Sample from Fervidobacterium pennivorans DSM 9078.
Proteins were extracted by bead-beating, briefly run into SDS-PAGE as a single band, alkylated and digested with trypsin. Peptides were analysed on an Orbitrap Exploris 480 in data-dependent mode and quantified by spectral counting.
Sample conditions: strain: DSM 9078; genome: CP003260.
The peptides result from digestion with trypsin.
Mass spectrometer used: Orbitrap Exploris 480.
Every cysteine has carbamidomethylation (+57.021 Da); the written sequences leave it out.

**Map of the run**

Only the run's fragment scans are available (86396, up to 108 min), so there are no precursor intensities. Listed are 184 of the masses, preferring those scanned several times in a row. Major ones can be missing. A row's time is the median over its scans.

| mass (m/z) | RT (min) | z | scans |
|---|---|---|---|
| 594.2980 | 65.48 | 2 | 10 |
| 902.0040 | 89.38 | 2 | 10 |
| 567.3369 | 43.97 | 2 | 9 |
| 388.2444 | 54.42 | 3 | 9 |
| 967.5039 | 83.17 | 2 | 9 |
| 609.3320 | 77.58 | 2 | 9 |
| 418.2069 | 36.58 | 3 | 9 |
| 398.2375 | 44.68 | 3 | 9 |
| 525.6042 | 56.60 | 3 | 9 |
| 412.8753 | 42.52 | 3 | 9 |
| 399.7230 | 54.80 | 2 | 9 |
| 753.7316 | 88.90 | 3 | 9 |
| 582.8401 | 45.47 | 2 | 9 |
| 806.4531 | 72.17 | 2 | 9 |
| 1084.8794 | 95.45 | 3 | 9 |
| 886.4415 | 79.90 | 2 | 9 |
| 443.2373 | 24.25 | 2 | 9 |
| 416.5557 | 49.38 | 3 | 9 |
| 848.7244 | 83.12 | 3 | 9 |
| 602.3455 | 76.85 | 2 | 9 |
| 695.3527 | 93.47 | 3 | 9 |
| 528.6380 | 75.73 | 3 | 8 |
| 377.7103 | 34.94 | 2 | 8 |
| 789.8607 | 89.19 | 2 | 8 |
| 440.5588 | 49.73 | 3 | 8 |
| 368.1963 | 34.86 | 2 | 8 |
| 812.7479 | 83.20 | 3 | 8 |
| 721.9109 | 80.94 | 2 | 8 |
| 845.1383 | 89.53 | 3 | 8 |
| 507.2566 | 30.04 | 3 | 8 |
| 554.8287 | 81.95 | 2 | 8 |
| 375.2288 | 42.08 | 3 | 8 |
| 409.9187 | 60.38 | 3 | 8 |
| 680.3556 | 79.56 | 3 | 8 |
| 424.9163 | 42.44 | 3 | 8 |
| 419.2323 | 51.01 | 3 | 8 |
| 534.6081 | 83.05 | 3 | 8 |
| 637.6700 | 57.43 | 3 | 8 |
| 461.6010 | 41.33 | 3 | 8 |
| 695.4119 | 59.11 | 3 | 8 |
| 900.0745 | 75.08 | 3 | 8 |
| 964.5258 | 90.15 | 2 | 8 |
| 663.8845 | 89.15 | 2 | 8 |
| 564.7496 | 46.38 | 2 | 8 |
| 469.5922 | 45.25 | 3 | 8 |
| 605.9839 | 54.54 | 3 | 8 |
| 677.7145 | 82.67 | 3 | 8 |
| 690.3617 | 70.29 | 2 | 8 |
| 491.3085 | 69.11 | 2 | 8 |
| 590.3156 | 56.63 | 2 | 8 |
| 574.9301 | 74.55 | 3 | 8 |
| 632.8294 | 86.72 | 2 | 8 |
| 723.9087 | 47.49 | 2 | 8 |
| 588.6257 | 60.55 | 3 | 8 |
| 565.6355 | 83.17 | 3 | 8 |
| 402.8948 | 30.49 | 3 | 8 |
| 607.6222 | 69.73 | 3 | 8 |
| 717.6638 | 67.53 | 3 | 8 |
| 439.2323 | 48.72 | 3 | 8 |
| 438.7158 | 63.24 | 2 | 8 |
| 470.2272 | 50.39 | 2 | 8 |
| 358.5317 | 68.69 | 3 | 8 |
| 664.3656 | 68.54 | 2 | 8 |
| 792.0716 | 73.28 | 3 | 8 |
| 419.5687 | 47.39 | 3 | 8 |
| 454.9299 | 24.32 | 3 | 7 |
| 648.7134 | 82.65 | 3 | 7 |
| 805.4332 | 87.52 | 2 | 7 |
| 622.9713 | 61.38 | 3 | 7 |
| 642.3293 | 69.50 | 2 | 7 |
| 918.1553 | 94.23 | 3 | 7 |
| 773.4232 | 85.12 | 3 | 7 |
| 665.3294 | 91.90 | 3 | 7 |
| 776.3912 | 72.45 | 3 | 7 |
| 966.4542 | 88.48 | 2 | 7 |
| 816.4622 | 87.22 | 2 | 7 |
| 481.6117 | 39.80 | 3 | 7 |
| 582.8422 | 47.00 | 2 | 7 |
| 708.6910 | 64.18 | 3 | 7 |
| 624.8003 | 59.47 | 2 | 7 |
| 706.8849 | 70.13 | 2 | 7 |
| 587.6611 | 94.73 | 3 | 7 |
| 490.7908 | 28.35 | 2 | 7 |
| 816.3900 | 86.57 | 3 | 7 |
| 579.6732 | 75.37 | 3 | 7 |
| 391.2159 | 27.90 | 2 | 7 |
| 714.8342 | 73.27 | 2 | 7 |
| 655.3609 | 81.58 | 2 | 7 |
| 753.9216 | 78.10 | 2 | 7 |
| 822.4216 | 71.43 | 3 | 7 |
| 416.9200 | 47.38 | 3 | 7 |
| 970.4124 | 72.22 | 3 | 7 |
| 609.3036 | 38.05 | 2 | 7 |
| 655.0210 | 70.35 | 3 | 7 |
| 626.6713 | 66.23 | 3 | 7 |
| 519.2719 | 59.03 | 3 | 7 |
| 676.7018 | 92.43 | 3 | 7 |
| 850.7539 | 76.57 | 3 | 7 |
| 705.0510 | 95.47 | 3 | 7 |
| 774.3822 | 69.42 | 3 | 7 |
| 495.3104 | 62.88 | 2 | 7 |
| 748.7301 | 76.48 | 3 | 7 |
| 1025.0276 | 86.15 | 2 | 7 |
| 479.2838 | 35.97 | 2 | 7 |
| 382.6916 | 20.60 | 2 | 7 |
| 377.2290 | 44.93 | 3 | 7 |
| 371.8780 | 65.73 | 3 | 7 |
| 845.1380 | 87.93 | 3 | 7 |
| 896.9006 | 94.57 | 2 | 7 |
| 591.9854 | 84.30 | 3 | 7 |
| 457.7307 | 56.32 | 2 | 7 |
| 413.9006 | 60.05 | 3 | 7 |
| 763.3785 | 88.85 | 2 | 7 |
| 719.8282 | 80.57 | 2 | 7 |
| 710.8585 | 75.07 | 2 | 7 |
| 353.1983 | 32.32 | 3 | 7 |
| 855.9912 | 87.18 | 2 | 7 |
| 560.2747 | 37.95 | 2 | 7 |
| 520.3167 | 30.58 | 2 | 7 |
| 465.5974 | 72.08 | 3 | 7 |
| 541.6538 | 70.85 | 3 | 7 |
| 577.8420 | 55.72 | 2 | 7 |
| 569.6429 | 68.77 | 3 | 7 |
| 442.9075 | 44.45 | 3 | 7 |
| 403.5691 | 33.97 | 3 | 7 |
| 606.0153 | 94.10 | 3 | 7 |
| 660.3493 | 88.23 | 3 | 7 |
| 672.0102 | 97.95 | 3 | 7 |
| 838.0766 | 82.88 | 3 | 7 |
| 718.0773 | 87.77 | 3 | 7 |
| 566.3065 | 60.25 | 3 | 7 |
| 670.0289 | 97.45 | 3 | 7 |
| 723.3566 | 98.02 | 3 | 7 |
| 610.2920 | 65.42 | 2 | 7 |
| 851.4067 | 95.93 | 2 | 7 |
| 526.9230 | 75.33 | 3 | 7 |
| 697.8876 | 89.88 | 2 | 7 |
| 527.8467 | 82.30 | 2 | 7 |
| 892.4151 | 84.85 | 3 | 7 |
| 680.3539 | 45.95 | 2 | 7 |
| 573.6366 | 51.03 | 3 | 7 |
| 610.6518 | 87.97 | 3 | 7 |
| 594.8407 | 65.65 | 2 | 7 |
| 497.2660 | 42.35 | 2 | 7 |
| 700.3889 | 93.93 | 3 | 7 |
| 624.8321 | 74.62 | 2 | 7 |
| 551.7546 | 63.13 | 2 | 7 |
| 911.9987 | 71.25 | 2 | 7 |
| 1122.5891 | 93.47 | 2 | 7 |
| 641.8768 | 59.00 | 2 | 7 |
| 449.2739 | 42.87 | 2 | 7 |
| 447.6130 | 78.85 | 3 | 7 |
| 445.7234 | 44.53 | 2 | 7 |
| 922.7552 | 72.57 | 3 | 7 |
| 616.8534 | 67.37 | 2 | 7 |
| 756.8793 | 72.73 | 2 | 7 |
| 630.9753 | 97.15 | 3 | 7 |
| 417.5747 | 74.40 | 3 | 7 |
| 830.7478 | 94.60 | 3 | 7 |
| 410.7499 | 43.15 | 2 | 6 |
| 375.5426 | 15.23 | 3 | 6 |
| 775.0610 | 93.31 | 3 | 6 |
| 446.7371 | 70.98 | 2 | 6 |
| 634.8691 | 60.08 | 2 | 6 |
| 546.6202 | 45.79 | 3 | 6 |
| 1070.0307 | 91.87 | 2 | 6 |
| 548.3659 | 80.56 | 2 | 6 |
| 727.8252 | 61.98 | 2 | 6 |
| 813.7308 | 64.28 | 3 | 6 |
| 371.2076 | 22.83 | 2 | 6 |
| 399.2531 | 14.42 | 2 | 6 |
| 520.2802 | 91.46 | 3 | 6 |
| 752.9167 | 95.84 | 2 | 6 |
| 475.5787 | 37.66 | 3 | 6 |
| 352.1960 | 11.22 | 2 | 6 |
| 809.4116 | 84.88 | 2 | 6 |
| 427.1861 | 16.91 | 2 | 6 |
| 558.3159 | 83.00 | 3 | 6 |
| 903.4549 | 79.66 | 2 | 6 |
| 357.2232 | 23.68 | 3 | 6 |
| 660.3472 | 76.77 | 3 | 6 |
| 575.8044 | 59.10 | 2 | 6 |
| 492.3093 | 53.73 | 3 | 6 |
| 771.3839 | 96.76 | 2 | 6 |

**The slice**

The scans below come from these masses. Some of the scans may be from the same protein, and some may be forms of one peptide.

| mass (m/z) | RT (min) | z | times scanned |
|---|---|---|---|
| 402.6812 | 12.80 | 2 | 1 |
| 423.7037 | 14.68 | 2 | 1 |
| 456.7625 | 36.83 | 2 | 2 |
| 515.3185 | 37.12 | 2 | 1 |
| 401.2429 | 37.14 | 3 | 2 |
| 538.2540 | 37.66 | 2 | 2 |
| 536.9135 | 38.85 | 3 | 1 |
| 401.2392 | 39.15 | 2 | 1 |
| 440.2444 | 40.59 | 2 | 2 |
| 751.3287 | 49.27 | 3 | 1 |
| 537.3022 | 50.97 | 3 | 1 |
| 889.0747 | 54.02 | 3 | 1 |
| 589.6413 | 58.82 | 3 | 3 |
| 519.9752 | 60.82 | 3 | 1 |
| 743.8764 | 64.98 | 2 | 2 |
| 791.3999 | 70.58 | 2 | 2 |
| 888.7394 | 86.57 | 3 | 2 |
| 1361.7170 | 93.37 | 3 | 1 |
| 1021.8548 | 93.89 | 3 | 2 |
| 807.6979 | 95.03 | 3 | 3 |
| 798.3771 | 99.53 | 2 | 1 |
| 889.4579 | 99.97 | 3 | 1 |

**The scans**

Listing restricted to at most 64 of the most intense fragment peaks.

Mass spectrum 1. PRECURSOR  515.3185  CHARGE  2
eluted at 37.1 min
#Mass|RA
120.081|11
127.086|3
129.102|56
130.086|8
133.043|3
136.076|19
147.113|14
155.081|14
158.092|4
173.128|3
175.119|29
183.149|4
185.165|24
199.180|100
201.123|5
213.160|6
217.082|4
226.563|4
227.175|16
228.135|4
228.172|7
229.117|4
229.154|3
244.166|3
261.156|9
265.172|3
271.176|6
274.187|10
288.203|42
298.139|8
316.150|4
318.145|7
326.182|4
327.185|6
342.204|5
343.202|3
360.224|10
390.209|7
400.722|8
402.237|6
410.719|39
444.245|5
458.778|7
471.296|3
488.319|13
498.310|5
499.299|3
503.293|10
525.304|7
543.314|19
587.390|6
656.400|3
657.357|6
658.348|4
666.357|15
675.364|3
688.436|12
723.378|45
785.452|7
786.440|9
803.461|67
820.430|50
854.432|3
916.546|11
Peak identities: y1-H2O+ at 129.102; y1-NH3+ at 130.086; y1+ at 147.113; a2+ at 199.180; b2+ at 227.175; y2+ at 261.156; internal DTV-H2O at 298.139; internal DTV at 316.150; b3+ at 342.204; y3+ at 360.224; y7++ at 402.237; internal DTVK at 444.245; y8++ at 458.778; y4-NH3+ at 471.296; y4+ at 488.319; y5+ at 587.390; y6+ at 688.436; y7-H2O+ at 785.452; y7-NH3+ at 786.440; y7+ at 803.461; y8+ at 916.546
Top hit: LIDTVKVNK, secure, 99%

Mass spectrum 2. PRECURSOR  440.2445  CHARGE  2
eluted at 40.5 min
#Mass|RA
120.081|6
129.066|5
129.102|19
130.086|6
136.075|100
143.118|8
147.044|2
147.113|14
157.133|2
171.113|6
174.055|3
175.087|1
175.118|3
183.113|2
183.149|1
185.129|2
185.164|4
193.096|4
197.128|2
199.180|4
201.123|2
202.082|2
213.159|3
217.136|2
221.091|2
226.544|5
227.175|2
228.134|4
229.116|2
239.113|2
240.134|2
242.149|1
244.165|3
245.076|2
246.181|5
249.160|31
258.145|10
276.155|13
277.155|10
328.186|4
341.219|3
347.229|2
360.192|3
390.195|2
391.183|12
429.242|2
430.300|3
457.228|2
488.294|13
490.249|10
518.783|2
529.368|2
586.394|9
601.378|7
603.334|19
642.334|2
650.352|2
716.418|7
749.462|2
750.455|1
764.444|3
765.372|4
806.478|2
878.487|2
Peak identities: y1-H2O+ at 129.102; y1-NH3+ at 130.086; immonium Y at 136.075; y1+ at 147.113; internal IV-CO at 185.164; internal LI-CO at 199.180; internal IV at 213.159; internal LI at 227.175; internal DE at 245.076; a2+ at 249.160; y2-H2O+ at 258.145; y2+ at 276.155; b2+ at 277.155; internal IVD at 328.186; y3+ at 391.183; internal IVDE at 457.228; y4+ at 490.249; y5+ at 603.334; y6+ at 716.418
Top hit: YLIVDEK, secure, 99%

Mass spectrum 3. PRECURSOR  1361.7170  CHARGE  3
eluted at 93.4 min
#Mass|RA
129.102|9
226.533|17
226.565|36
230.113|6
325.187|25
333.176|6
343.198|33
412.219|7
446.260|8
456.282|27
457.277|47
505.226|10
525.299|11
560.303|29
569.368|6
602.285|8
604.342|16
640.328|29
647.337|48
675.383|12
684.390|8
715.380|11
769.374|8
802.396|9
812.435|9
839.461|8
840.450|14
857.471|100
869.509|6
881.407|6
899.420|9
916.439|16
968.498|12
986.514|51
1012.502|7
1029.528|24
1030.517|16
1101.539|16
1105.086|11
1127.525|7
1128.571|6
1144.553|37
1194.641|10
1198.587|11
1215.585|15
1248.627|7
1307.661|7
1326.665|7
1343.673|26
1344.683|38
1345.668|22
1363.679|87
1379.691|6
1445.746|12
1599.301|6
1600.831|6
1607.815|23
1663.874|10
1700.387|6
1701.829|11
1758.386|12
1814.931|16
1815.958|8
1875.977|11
Peak identities: y1-H2O+ at 129.102; b3-H2O+ at 325.187; b3+ at 343.198; b4+ at 456.282; y4+ at 457.277; b5+ at 569.368; y5+ at 604.342; y6+ at 675.383; b6+ at 684.390; y7+ at 812.435; b8+ at 869.509; y29-NH3++ at 1599.301; y29++ at 1607.815; y16+ at 1663.874; y31++ at 1700.387; y18+ at 1875.977
Top hit: ITQILDGKPLDYLIINHMEPDHSGAISSIVHAFPNVK, probable, 90%

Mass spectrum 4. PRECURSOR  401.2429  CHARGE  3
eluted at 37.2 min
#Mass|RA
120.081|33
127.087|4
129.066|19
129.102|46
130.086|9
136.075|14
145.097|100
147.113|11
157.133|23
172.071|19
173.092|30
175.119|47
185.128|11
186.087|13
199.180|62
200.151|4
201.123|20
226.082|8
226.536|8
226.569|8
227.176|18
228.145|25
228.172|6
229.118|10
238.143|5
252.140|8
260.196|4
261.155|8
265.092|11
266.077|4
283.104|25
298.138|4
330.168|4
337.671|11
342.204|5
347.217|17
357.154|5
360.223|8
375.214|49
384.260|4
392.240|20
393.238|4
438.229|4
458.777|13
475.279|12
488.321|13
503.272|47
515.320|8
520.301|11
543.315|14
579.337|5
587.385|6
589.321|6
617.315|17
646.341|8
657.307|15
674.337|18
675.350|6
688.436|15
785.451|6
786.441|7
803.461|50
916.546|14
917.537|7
Compared with scan 1, the neutral mass is about 172.08 Da heavier. The peaks in common include that scan's y2+, y3+, y4+, y5+, y6+, y7+, y8+ and y8++.
Peak identities: y1-H2O+ at 129.102; y1-NH3+ at 130.086; a2+ at 145.097; y1+ at 147.113; b2+ at 173.092; y2+ at 261.155; internal IDT at 330.168; internal LID at 342.204; y3+ at 360.223; y8++ at 458.777; y4+ at 488.321; y9++ at 515.320; y5+ at 587.385; y6+ at 688.436; y7-H2O+ at 785.451; y7-NH3+ at 786.441; y7+ at 803.461; y8+ at 916.546
Top hit: TALIDTVKVNK, secure, 99%

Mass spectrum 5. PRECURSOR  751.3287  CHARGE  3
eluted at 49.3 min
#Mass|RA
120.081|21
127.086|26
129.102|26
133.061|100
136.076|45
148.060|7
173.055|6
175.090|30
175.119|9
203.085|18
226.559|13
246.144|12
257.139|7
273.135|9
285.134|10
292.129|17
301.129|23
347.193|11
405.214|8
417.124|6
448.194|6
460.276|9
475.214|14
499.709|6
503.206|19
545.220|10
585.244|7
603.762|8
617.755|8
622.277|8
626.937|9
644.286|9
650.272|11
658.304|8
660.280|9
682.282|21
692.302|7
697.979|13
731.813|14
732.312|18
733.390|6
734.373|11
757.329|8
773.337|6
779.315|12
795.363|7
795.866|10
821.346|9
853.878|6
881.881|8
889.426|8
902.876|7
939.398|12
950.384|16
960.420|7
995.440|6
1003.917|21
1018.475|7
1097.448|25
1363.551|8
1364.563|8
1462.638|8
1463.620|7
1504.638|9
Peak identities: immonium F at 120.081; y1+ at 133.061; immonium Y at 136.076; internal DG at 173.055; a2+ at 175.090; b2+ at 203.085; y2+ at 246.144; internal HF-CO at 257.139; internal YH-CO at 273.135; internal HF at 285.134; internal YH at 301.129; internal DGDE at 417.124; internal YHF at 448.194; a4+ at 475.214; b4+ at 503.206; b10++ at 617.755; a5+ at 622.277; b5+ at 650.272; b11++ at 682.282; b12++ at 731.813; b12++ isotope at 732.312; y7-NH3+ at 773.337; b6+ at 779.315; b13++ at 795.866; b15++ at 881.881; y8+ at 889.426; b16++ at 939.398; b8+ at 950.384; b17++ at 1003.917; y9+ at 1018.475; b9+ at 1097.448; b11+ at 1363.551; b11+ isotope at 1364.563; b12+ at 1462.638
Top hit: AMYHFEGNFHEVKDGDEIN, secure, 99%

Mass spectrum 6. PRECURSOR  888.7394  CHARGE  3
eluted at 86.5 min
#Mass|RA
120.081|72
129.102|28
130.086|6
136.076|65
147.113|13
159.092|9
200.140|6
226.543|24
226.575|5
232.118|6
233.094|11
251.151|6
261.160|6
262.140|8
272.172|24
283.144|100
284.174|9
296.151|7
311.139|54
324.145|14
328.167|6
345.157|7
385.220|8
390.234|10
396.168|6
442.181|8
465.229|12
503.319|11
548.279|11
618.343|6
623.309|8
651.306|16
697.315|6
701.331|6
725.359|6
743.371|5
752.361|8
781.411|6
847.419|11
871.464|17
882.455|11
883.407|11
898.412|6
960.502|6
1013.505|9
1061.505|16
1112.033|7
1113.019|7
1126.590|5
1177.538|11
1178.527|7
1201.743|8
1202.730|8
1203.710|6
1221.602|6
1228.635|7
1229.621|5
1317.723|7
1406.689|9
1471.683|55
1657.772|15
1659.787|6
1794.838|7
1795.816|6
Peak identities: immonium F at 120.081; y1-H2O+ at 129.102; y1-NH3+ at 130.086; immonium Y at 136.076; y1+ at 147.113; immonium W at 159.092; internal MT at 233.094; y2+ at 262.140; a2+ at 283.144; internal HW-CO at 296.151; b2+ at 311.139; internal HW at 324.145; internal PMV at 328.167; y3+ at 390.234; b3+ at 442.181; internal PMVH at 465.229; y4+ at 503.319; y5+ at 618.343; internal PMVHW at 651.306; y6+ at 781.411; y7+ at 882.455; y8+ at 1013.505; y17++ at 1061.505; y18++ at 1112.033; y19++ at 1177.538; y12+ at 1471.683; y13+ at 1657.772; y14+ at 1794.838
Top hit: FYMTPMVHWPETMMTYDIKDK, secure, 99%

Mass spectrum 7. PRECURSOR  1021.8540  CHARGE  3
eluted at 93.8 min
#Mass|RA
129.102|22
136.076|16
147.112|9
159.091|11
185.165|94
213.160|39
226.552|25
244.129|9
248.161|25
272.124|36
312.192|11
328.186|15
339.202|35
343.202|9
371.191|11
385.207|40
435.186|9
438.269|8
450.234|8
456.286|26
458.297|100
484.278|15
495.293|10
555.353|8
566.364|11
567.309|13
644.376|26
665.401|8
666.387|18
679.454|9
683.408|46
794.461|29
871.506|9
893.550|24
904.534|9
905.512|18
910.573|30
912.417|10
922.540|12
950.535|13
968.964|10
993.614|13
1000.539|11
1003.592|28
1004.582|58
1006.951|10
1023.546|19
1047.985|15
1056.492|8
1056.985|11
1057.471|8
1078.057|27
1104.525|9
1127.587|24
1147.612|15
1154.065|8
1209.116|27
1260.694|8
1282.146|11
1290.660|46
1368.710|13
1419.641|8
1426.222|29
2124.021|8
Peak identities: y1-H2O+ at 129.102; immonium Y at 136.076; y1+ at 147.112; immonium W at 159.091; a2+ at 185.165; b2+ at 213.160; y2+ at 248.161; internal VDG at 272.124; internal PLT at 312.192; b3+ at 328.186; internal VDGV at 371.191; b4+ at 385.207; internal DGVY at 435.186; y4+ at 458.297; b5+ at 484.278; y5+ at 644.376; y7+ at 871.506; y8+ at 1000.539; y18++ at 1078.057; y19++ at 1127.587; y9+ at 1147.612; b20++ at 1154.065; y20++ at 1209.116; y10+ at 1260.694; y21-NH3++ at 1282.146; y21++ at 1290.660; y23++ at 1368.710; y24++ at 1426.222
Top hit: IVDGVYYVGVNDRDTHLFENIWPLTK, secure, 99%

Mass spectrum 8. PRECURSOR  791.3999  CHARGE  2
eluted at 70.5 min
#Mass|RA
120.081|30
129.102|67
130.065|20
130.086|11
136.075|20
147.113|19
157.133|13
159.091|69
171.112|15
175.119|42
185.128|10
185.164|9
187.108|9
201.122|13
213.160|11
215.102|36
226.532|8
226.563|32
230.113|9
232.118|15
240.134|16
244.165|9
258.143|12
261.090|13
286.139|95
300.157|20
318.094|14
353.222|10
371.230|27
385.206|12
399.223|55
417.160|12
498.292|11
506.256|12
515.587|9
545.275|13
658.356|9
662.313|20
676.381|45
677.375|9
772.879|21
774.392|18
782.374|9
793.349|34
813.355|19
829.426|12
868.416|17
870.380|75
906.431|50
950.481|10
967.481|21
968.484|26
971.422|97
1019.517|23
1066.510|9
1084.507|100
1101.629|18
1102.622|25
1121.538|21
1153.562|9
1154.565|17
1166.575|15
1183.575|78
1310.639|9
Peak identities: immonium Y at 136.075; internal AI-CO at 157.133; y1+ at 175.119; internal AI at 185.128; internal IV-CO at 185.164; a2+ at 187.108; internal IV at 213.160; b2+ at 215.102; a3+ at 258.143; b3+ at 286.139; internal DAI at 300.157; a4+ at 371.230; b4+ at 399.223; b5+ at 498.292; y7+ at 813.355; y8+ at 870.380; y9+ at 971.422; y10+ at 1084.507; y11+ at 1183.575
Top hit: VDAIVLTGGMAYSER, secure, 99%

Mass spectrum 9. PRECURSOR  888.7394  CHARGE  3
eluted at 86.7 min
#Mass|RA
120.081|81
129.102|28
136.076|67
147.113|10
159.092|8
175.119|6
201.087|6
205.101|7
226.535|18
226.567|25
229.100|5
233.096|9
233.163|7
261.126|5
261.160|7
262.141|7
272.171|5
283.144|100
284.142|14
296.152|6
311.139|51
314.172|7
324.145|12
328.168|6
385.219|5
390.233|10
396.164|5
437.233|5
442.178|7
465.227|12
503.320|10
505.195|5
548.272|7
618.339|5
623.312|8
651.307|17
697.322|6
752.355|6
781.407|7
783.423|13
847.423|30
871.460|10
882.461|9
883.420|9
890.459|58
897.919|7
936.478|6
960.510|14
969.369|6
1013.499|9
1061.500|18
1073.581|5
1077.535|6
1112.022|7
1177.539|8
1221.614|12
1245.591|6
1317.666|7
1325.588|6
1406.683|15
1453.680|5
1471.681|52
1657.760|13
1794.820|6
The same precursor as scan 6 and at about the same time. Recurring here: scan 6's y7+, y8+, y12+, y13+, y14+, y17++, y18++ and y19++.
Peak identities: immonium F at 120.081; y1-H2O+ at 129.102; immonium Y at 136.076; y1+ at 147.113; immonium W at 159.092; internal MT-CO at 205.101; internal PM at 229.100; internal MT at 233.096; y2+ at 262.141; a2+ at 283.144; internal WP at 284.142; internal HW-CO at 296.152; b2+ at 311.139; internal HW at 324.145; internal PMV at 328.168; y3+ at 390.233; b3+ at 442.178; internal PMVH at 465.227; y4+ at 503.320; y5+ at 618.339; internal PMVHW at 651.307; y6+ at 781.407; y7+ at 882.461; y14++ at 897.919; y8+ at 1013.499; y17++ at 1061.500; y18++ at 1112.022; y19++ at 1177.539; y10+ at 1245.591; y12-H2O+ at 1453.680; y12+ at 1471.681; y13+ at 1657.760; y14+ at 1794.820
Top hit: FYMTPMVHWPETMMTYDIKDK, secure, 99%

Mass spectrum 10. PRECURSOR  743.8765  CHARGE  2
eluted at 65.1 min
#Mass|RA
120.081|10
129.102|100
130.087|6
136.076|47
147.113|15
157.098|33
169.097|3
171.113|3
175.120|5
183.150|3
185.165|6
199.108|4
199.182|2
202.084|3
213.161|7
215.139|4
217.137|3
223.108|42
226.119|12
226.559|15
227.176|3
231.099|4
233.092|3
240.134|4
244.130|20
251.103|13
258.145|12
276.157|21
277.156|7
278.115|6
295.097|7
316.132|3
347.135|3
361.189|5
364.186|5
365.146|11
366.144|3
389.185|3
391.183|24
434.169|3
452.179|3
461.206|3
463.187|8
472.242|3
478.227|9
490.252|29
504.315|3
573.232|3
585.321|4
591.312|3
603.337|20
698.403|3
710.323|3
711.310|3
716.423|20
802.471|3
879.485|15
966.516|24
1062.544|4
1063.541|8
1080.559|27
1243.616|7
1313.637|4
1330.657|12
Against scan 2, this peptide measures about 607.26 Da heavier. Shared peaks include scan 2's y1+, y2+, y3+, y4+, y5+ and y6+.
Peak identities: a2+ at 129.102; y1-NH3+ at 130.087; immonium Y at 136.076; y1+ at 147.113; b2+ at 157.098; internal IV-CO at 185.165; internal LI-CO at 199.182; internal NS at 202.084; internal IV at 213.161; internal SY-CO at 223.108; b3-H2O+ at 226.119; internal LI at 227.176; internal SY-H2O at 233.092; b3+ at 244.130; internal SY at 251.103; y2-H2O+ at 258.145; y2+ at 276.157; internal YL at 277.156; internal YN at 278.115; internal SYN-H2O at 347.135; internal SYL at 364.186; internal SYN at 365.146; b4-H2O+ at 389.185; y3+ at 391.183; internal SYNS at 452.179; y4-H2O+ at 472.242; y4+ at 490.252; y5-H2O+ at 585.321; y5+ at 603.337; y6-H2O+ at 698.403; y6+ at 716.423; y7+ at 879.485; y8+ at 966.516; y9-H2O+ at 1062.544; y9-NH3+ at 1063.541; y9+ at 1080.559; y10+ at 1243.616; y11-NH3+ at 1313.637; y11+ at 1330.657
Top hit: GVSYNSYLIVDEK, secure, 99%

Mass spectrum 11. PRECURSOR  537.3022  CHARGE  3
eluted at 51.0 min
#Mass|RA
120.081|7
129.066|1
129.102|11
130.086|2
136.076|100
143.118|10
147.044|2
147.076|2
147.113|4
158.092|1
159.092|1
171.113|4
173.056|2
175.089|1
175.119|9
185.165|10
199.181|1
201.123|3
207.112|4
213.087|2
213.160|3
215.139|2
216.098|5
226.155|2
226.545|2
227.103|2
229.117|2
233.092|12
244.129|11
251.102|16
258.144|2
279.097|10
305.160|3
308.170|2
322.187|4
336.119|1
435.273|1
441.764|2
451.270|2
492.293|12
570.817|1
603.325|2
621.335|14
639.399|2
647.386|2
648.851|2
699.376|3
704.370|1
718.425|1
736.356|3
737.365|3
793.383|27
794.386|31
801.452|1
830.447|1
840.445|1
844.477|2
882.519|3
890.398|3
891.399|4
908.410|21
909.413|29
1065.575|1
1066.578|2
Peak identities: y1-H2O+ at 129.066; y1+ at 147.076; immonium W at 159.092; a2+ at 185.165; b2+ at 213.160; y2-NH3+ at 227.103; y2+ at 244.129; y7++ at 441.764; y11++ at 648.851; y12++ at 699.376; y7+ at 882.519
Top hit: VLTGVEEPKVWKPQ, favoured, 80% / something else, outside chance, 20%

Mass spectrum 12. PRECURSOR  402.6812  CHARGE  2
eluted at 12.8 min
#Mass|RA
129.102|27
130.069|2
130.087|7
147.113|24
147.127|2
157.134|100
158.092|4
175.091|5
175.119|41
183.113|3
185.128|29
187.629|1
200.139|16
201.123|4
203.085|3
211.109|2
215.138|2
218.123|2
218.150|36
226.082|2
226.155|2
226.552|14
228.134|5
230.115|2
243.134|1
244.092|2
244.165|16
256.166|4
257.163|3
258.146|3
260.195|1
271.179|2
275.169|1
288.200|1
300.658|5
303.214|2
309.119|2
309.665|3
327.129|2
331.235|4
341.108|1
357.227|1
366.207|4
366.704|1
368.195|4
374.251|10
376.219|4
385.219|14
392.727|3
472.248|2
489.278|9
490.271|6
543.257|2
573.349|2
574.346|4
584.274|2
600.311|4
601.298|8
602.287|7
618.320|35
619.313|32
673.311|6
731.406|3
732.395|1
Peak identities: y1-H2O+ at 129.102; y1-NH3+ at 130.087; y1+ at 147.113; a2+ at 175.091; b2+ at 203.085; y2-H2O+ at 226.155; y2+ at 244.165; y5-H2O+ at 584.274; y5+ at 602.287; y6+ at 673.311
Top hit: MAENDPK, uncertain, 40% / something else, uncertain, 60%

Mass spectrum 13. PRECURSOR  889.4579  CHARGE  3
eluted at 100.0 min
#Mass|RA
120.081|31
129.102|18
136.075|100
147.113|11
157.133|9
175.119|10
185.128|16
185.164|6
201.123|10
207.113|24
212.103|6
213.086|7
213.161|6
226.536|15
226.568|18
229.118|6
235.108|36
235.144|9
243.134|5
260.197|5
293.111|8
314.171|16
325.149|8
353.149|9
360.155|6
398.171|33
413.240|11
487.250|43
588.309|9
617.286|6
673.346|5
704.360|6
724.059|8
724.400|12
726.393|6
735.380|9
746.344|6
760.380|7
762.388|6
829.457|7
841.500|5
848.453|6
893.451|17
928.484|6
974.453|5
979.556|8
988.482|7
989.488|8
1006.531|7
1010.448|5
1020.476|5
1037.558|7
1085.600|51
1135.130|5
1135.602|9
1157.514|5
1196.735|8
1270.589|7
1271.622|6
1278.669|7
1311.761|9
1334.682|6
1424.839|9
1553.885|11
Peak identities: y1-H2O+ at 129.102; immonium Y at 136.075; y1+ at 147.113; a2+ at 157.133; b2+ at 185.128; y2+ at 260.197; b3+ at 314.171; b4+ at 413.240; y13++ at 724.400; b7+ at 726.393; y8-CH4SO+ at 829.457; y8+ at 893.451; b9+ at 928.484; y9+ at 1006.531; y10+ at 1135.602; y12+ at 1334.682
Top hit: ALEVIEAMAYQIAQEIGAM[+15.9949]CVVLK, secure, 99%

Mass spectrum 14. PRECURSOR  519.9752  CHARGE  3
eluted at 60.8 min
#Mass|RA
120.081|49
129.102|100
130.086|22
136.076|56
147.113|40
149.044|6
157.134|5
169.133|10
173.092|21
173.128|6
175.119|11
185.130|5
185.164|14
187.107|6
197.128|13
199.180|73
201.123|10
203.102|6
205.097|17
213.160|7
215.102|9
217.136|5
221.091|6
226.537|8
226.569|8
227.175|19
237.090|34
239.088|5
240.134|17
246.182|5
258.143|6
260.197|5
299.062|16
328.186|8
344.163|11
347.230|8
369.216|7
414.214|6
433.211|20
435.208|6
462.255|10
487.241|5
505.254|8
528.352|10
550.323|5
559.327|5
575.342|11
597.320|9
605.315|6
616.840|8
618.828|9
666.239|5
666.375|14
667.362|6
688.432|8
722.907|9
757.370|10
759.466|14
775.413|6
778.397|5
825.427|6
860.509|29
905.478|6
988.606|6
Peak identities: y1-H2O+ at 129.102; y1-NH3+ at 130.086; y1+ at 147.113; a2+ at 199.180; b2+ at 227.175; y2+ at 246.182; internal IVD at 328.186; y3+ at 347.230; y4+ at 462.255; y10-H2O++ at 550.323; y10++ at 559.327; y5+ at 575.342; y11++ at 616.840; y12++ at 666.375; y6+ at 688.432; y7+ at 759.466; y8+ at 860.509; y9+ at 988.606
Top hit: LIVDEKTALIDTVK, secure, 99%

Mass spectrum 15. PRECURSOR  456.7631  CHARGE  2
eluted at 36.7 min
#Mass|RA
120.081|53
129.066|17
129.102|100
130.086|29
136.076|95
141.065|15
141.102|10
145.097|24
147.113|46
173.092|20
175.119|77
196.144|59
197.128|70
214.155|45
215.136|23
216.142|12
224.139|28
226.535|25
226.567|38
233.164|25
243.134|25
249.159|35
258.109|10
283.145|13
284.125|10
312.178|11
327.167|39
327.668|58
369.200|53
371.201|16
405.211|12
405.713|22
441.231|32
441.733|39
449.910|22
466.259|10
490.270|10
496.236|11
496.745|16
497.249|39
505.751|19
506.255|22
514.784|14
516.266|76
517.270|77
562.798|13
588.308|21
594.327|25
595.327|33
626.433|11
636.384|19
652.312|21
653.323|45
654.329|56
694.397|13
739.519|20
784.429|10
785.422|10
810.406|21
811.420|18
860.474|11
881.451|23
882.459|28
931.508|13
Peak identities: immonium F at 120.081; y1-H2O+ at 129.102; y1-NH3+ at 130.086; y1+ at 147.113; b5++ at 327.167; b4+ at 506.255; b5+ at 653.323; y6+ at 784.429
Top hit: KTFEFIK, probable, 90%

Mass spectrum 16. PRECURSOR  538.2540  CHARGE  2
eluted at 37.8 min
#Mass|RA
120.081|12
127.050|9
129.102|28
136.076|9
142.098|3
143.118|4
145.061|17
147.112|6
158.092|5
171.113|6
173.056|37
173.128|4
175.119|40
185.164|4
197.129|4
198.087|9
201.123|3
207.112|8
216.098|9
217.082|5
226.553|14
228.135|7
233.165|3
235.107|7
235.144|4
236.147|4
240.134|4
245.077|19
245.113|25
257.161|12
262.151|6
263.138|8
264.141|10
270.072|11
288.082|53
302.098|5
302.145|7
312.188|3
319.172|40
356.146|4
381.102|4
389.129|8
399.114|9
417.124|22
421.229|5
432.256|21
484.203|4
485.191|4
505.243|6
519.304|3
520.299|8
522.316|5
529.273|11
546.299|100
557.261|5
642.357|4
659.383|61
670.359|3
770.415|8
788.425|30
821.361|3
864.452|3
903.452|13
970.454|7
Peak identities: internal LG-CO at 143.118; a2+ at 145.061; y1-NH3+ at 158.092; internal LG at 171.113; b2+ at 173.056; y1+ at 175.119; internal DE-CO at 217.082; internal IN at 228.135; internal DE at 245.077; y2+ at 262.151; b3-H2O+ at 270.072; b3+ at 288.082; internal GDE at 302.098; y3-NH3+ at 302.145; y3+ at 319.172; a4+ at 389.129; b4-H2O+ at 399.114; b4+ at 417.124; y4+ at 432.256; y5-NH3+ at 529.273; y5+ at 546.299; y6-NH3+ at 642.357; y6+ at 659.383; y7-H2O+ at 770.415; y7+ at 788.425; y8+ at 903.452
Top hit: DGDEINLGSR, secure, 99%

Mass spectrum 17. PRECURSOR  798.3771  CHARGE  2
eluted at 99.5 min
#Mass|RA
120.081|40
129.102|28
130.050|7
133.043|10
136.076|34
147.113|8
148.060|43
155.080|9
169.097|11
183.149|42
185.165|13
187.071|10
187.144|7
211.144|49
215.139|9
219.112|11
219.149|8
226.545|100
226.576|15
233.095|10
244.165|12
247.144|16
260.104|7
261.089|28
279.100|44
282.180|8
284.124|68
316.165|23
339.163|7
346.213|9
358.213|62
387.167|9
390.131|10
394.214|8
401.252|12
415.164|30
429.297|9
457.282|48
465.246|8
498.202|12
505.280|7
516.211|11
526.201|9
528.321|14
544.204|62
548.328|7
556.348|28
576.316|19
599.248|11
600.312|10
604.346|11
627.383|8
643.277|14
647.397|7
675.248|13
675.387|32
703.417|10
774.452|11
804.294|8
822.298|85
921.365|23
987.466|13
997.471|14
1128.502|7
Peak identities: immonium F at 120.081; y1-H2O+ at 130.050; y1+ at 148.060; b2+ at 219.112; y2-H2O+ at 261.089; y2+ at 279.100; internal API at 282.180; internal PGE at 284.124; b3+ at 316.165; internal FVV at 346.213; internal PIF at 358.213; y3-H2O+ at 390.131; internal PGEM at 415.164; internal PIFV at 457.282; internal PGEME at 544.204; internal PIFVV at 556.348; b5+ at 576.316; internal PGEMEM at 675.248; b6+ at 675.387; b7+ at 774.452; y7-H2O+ at 804.294; y7+ at 822.298; y8+ at 921.365
Top hit: FAPIFVVPGEMEME, secure, 99%

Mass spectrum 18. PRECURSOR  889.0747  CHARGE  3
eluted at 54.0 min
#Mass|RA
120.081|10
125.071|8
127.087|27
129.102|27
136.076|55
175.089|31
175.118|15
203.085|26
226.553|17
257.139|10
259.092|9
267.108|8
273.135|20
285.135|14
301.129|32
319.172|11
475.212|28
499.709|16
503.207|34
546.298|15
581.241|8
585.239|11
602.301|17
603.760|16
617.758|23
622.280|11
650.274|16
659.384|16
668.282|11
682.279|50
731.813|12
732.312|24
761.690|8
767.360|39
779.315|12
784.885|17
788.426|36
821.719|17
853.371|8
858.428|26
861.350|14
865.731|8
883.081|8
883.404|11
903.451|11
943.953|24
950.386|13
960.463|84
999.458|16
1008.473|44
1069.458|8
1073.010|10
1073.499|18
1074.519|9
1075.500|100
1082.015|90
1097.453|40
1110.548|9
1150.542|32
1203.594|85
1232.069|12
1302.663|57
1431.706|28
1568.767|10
Relative to scan 5, this peptide measures about 413.24 Da heavier. Shared peaks include scan 5's b4+, b5+, b6+, b8+, b9+, b10++, b11++ and b12++. Moved by the same mass: that scan's y1+ to 546.298 (y5+ here), y2+ to 659.384 (y6+ here), y8+ to 1302.663 (y12+ here), y9+ to 1431.706 (y13+ here).
Peak identities: immonium F at 120.081; immonium Y at 136.076; a2+ at 175.089; y1+ at 175.118; b2+ at 203.085; internal HF-CO at 257.139; internal HE at 267.108; internal YH-CO at 273.135; internal HF at 285.135; internal YH at 301.129; y3+ at 319.172; a4+ at 475.212; b4+ at 503.207; y5+ at 546.298; y11++ at 602.301; b10++ at 617.758; a5+ at 622.280; b5+ at 650.274; y6+ at 659.384; b11++ at 682.279; b12++ at 731.813; y20+++ at 767.360; b6+ at 779.315; y14++ at 784.885; y7+ at 788.426; y21+++ at 821.719; b14++ at 853.371; y15++ at 858.428; p-NH3+++ at 883.404; y8+ at 903.451; y17++ at 943.953; b8+ at 950.386; y18++ at 1008.473; a9+ at 1069.458; y19-H2O++ at 1073.010; y19-NH3++ at 1073.499; y10+ at 1075.500; y19++ at 1082.015; b9+ at 1097.453; y20++ at 1150.542; y11+ at 1203.594; y21++ at 1232.069; y12+ at 1302.663; y13+ at 1431.706; y14+ at 1568.767
Top hit: AMYHFEGNFHEVKDGDEINLGSR, secure, 99%

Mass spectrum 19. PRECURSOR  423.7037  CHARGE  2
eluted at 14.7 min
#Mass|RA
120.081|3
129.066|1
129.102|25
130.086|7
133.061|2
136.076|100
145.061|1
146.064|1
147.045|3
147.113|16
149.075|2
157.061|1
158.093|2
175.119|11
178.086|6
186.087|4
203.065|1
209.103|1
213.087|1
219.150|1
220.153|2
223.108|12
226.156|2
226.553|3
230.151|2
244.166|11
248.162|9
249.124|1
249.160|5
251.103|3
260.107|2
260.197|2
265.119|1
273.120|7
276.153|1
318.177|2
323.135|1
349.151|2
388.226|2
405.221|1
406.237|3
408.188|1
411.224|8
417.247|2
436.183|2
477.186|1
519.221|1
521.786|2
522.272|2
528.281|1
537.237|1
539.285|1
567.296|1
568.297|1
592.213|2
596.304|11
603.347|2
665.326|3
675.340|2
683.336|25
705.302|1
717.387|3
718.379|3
Peak identities: y1-H2O+ at 129.102; y1-NH3+ at 130.086; immonium Y at 136.076; internal SG at 145.061; y1+ at 147.113; internal GQ-CO at 158.093; internal GQ at 186.087; a2+ at 223.108; y2-H2O+ at 230.151; y2+ at 248.162; b2+ at 251.103; internal YT at 265.119; internal SGQ at 273.120; internal GQY at 349.151; a4+ at 408.188; y3+ at 411.224; b4+ at 436.183; y4+ at 539.285; y5+ at 596.304; y6-H2O+ at 665.326; y6+ at 683.336
Top hit: YSGQYTK, secure, 99%

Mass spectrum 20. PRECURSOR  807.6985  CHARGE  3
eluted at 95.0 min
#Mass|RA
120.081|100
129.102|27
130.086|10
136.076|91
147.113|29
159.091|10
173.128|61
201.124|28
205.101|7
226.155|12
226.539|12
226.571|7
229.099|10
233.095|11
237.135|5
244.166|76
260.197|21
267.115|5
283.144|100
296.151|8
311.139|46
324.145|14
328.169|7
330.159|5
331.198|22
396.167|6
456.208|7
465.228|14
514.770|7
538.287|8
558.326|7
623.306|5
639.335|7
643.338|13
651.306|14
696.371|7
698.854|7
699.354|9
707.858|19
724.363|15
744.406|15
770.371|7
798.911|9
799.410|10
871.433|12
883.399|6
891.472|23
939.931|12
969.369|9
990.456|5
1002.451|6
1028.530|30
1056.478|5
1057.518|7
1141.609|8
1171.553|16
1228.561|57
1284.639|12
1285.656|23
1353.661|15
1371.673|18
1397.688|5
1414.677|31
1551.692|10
Against scan 6, this peptide measures about 243.12 Da lighter. The peaks in common include that scan's b2+ and y1+. Shifted by that mass: scan 6's y4+ to 260.197 (y2+ here), y6+ to 538.287 (y4+ here), y7+ to 639.335 (y5+ here), y8+ to 770.371 (y6+ here), y12+ to 1228.561 (y10+ here).
Peak identities: immonium F at 120.081; y1-H2O+ at 129.102; y1-NH3+ at 130.086; immonium Y at 136.076; y1+ at 147.113; immonium W at 159.091; internal MT-CO at 205.101; internal PM at 229.099; internal MT at 233.095; internal VH at 237.135; y2+ at 260.197; a2+ at 283.144; internal HW-CO at 296.151; b2+ at 311.139; internal HW at 324.145; internal PMV at 328.169; internal PMVH at 465.228; y4+ at 538.287; y5+ at 639.335; internal PMVHW at 651.306; y6+ at 770.371; y7-H2O+ at 883.399; y15++ at 939.931; y16++ at 990.456; y10+ at 1228.561; y12+ at 1551.692
Top hit: FYMTPMVHWPETMMTYDIK, secure, 99%

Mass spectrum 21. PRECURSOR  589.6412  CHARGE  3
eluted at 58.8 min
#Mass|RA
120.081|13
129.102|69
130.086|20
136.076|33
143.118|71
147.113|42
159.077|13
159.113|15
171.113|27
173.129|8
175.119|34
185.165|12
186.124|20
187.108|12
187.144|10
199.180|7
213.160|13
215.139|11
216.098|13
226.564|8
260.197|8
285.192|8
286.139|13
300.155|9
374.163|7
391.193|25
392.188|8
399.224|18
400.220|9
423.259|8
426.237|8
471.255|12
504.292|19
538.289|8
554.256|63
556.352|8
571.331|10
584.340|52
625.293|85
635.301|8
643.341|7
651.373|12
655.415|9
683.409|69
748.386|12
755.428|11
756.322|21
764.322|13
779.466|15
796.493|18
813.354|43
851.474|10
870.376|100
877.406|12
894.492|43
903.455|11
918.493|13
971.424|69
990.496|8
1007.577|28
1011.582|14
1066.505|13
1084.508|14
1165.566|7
Compared with scan 8, the neutral mass is about 185.12 Da heavier. Recurring here: that scan's y1+, y7+, y8+, y9+ and y10+. Shifted by that mass: that scan's b2+ to 400.220 (b4+ here), b3+ to 471.255 (b5+ here), b4+ to 584.340 (b6+ here), b5+ to 683.409 (b7+ here).
Peak identities: immonium Y at 136.076; internal TG at 159.077; y1+ at 175.119; internal IV-CO at 185.165; b2+ at 186.124; internal LT-CO at 187.144; internal IV at 213.160; internal LT at 215.139; internal TGG at 216.098; b3+ at 285.192; internal VDA at 286.139; internal DAI at 300.155; y3-NH3+ at 374.163; y3+ at 391.193; internal VDAI at 399.224; b4+ at 400.220; b5+ at 471.255; y4+ at 554.256; b6+ at 584.340; y5+ at 625.293; a7+ at 655.415; b7+ at 683.409; b8-NH3+ at 779.466; b8+ at 796.493; y7+ at 813.354; y8+ at 870.376; y9+ at 971.424; b11+ at 1011.582; y10-H2O+ at 1066.505; y10+ at 1084.508; y11-H2O+ at 1165.566
Top hit: GKVDAIVLTGGMAYSER, secure, 99%

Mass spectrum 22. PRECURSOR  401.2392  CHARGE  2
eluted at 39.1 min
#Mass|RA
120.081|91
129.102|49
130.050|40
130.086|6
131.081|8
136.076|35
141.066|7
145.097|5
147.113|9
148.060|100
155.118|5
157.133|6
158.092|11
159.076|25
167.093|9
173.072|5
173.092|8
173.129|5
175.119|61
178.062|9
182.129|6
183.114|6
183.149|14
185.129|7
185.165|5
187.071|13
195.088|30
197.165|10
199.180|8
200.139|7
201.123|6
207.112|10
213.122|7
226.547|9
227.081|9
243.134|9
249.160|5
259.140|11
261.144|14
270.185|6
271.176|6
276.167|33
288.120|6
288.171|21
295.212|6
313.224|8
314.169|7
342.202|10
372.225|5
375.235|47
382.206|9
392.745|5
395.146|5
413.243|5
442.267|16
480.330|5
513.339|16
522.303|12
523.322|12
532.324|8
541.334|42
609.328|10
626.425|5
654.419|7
Peak identities: y1-H2O+ at 130.050; y1+ at 148.060; b2-H2O+ at 182.129; b2-NH3+ at 183.114; b2+ at 200.139; b4-NH3++ at 213.122; y2-H2O+ at 243.134; y2+ at 261.144; b3-H2O+ at 295.212; b3+ at 313.224; internal ALE at 314.169; y3-H2O+ at 342.202; b4+ at 442.267; a5+ at 513.339; b5-H2O+ at 523.322; b5+ at 541.334; a6+ at 626.425; b6+ at 654.419
Top hit: KALEVLE, outside chance, 35% / KAIEVLE, outside chance, 30% / KALEVIE, outside chance, 30%

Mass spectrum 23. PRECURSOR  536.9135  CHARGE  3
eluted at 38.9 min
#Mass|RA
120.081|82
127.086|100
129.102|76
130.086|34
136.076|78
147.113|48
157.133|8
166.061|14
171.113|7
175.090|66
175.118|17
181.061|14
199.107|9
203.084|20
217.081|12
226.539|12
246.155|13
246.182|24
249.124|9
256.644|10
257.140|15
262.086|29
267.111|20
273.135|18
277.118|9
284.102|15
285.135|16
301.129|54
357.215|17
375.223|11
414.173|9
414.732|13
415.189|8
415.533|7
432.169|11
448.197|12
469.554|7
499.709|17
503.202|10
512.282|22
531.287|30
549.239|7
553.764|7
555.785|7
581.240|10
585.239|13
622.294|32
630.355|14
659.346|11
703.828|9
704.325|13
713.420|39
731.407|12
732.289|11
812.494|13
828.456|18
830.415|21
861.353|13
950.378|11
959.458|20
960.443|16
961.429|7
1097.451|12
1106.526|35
Compared with scan 5, the neutral mass is about 643.25 Da lighter. The peaks in common include that scan's b2+, b4+, b8+ and b9+. Shifted by that mass: that scan's y8+ to 246.182 (y2+ here), y9+ to 375.223 (y3+ here).
Peak identities: immonium F at 120.081; y1-H2O+ at 129.102; y1-NH3+ at 130.086; immonium Y at 136.076; y1+ at 147.113; a2+ at 175.090; b2+ at 203.084; y2+ at 246.182; internal FE-CO at 249.124; y4++ at 256.644; internal HF-CO at 257.140; internal HE at 267.111; internal YH-CO at 273.135; internal FE at 277.118; internal HF at 285.135; internal YH at 301.129; y3-H2O+ at 357.215; y3+ at 375.223; internal MYH at 432.169; internal YHF at 448.197; y11+++ at 469.554; b4+ at 503.202; y4+ at 512.282; y9++ at 553.764; y10++ at 622.294; y5+ at 659.346; y11++ at 703.828; y11++ isotope at 704.325; y7+ at 830.415; b8+ at 950.378; y8+ at 959.458; b9+ at 1097.451; y9+ at 1106.526
Top hit: AMYHFEGNFHEVK, secure, 99%

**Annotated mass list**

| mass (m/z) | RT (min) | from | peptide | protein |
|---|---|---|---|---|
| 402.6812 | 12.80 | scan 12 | MAENDPK (only a guess) | buk, if the peptide is right |
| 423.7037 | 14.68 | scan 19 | YSGQYTK | buk |
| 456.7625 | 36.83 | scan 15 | KTFEFIK | Flavoprotein (H9UB99) |
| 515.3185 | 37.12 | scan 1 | LIDTVKVNK | Flavoprotein (H9UB99) |
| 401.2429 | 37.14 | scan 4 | TALIDTVKVNK | Flavoprotein (H9UB99) |
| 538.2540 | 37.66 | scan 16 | DGDEINLGSR | Flavoprotein (H9UB99) |
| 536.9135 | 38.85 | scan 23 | AMYHFEGNFHEVK | Flavoprotein (H9UB99) |
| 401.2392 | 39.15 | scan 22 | KALEVLE (I or L uncertain) | buk |
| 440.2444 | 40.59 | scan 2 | YLIVDEK | Flavoprotein (H9UB99) |
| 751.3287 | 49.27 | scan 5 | AMYHFEGNFHEVKDGDEIN | Flavoprotein (H9UB99) |
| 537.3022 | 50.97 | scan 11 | VLTGVEEPKVWKPQ (uncertain) | buk, if the peptide is right |
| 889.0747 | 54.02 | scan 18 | AMYHFEGNFHEVKDGDEINLGSR | Flavoprotein (H9UB99) |
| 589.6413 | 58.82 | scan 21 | GKVDAIVLTGGMAYSER | buk |
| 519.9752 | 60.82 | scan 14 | LIVDEKTALIDTVK | Flavoprotein (H9UB99) |
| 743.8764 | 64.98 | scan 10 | GVSYNSYLIVDEK | Flavoprotein (H9UB99) |
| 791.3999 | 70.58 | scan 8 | VDAIVLTGGMAYSER | buk |
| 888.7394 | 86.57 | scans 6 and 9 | FYMTPMVHWPETMMTYDIKDK | Flavoprotein (H9UB99) |
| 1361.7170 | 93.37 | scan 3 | ITQILDGKPLDYLIINHMEPDHSGAISSIVHAFPNVK | Flavoprotein (H9UB99) |
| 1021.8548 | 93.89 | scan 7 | IVDGVYYVGVNDRDTHLFENIWPLTK | Flavoprotein (H9UB99) |
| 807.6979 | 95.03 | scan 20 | FYMTPMVHWPETMMTYDIK | Flavoprotein (H9UB99) |
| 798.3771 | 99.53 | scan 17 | FAPIFVVPGEMEME | buk |
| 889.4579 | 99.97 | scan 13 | ALEVIEAMAYQIAQEIGAM[+15.9949]CVVLK | buk |

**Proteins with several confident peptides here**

- Scans 1, 2, 3, 4, 5, 6, 7, 9, 10, 14, 15, 16, 18, 20 and 23: 14 peptides of Flavoprotein (Ferpe_0664, H9UB99). These scans cover residues 7-56, 64-100, 106-135 and 139-159 of its 397 residues.
- Scans 8, 13, 17, 19, 21 and 22: 6 peptides of Probable butyrate kinase (buk, H9UAE2). These scans cover residues 228-234, 268-309 and 321-334 of its 358 residues. Scans 11 and 12 may belong here too.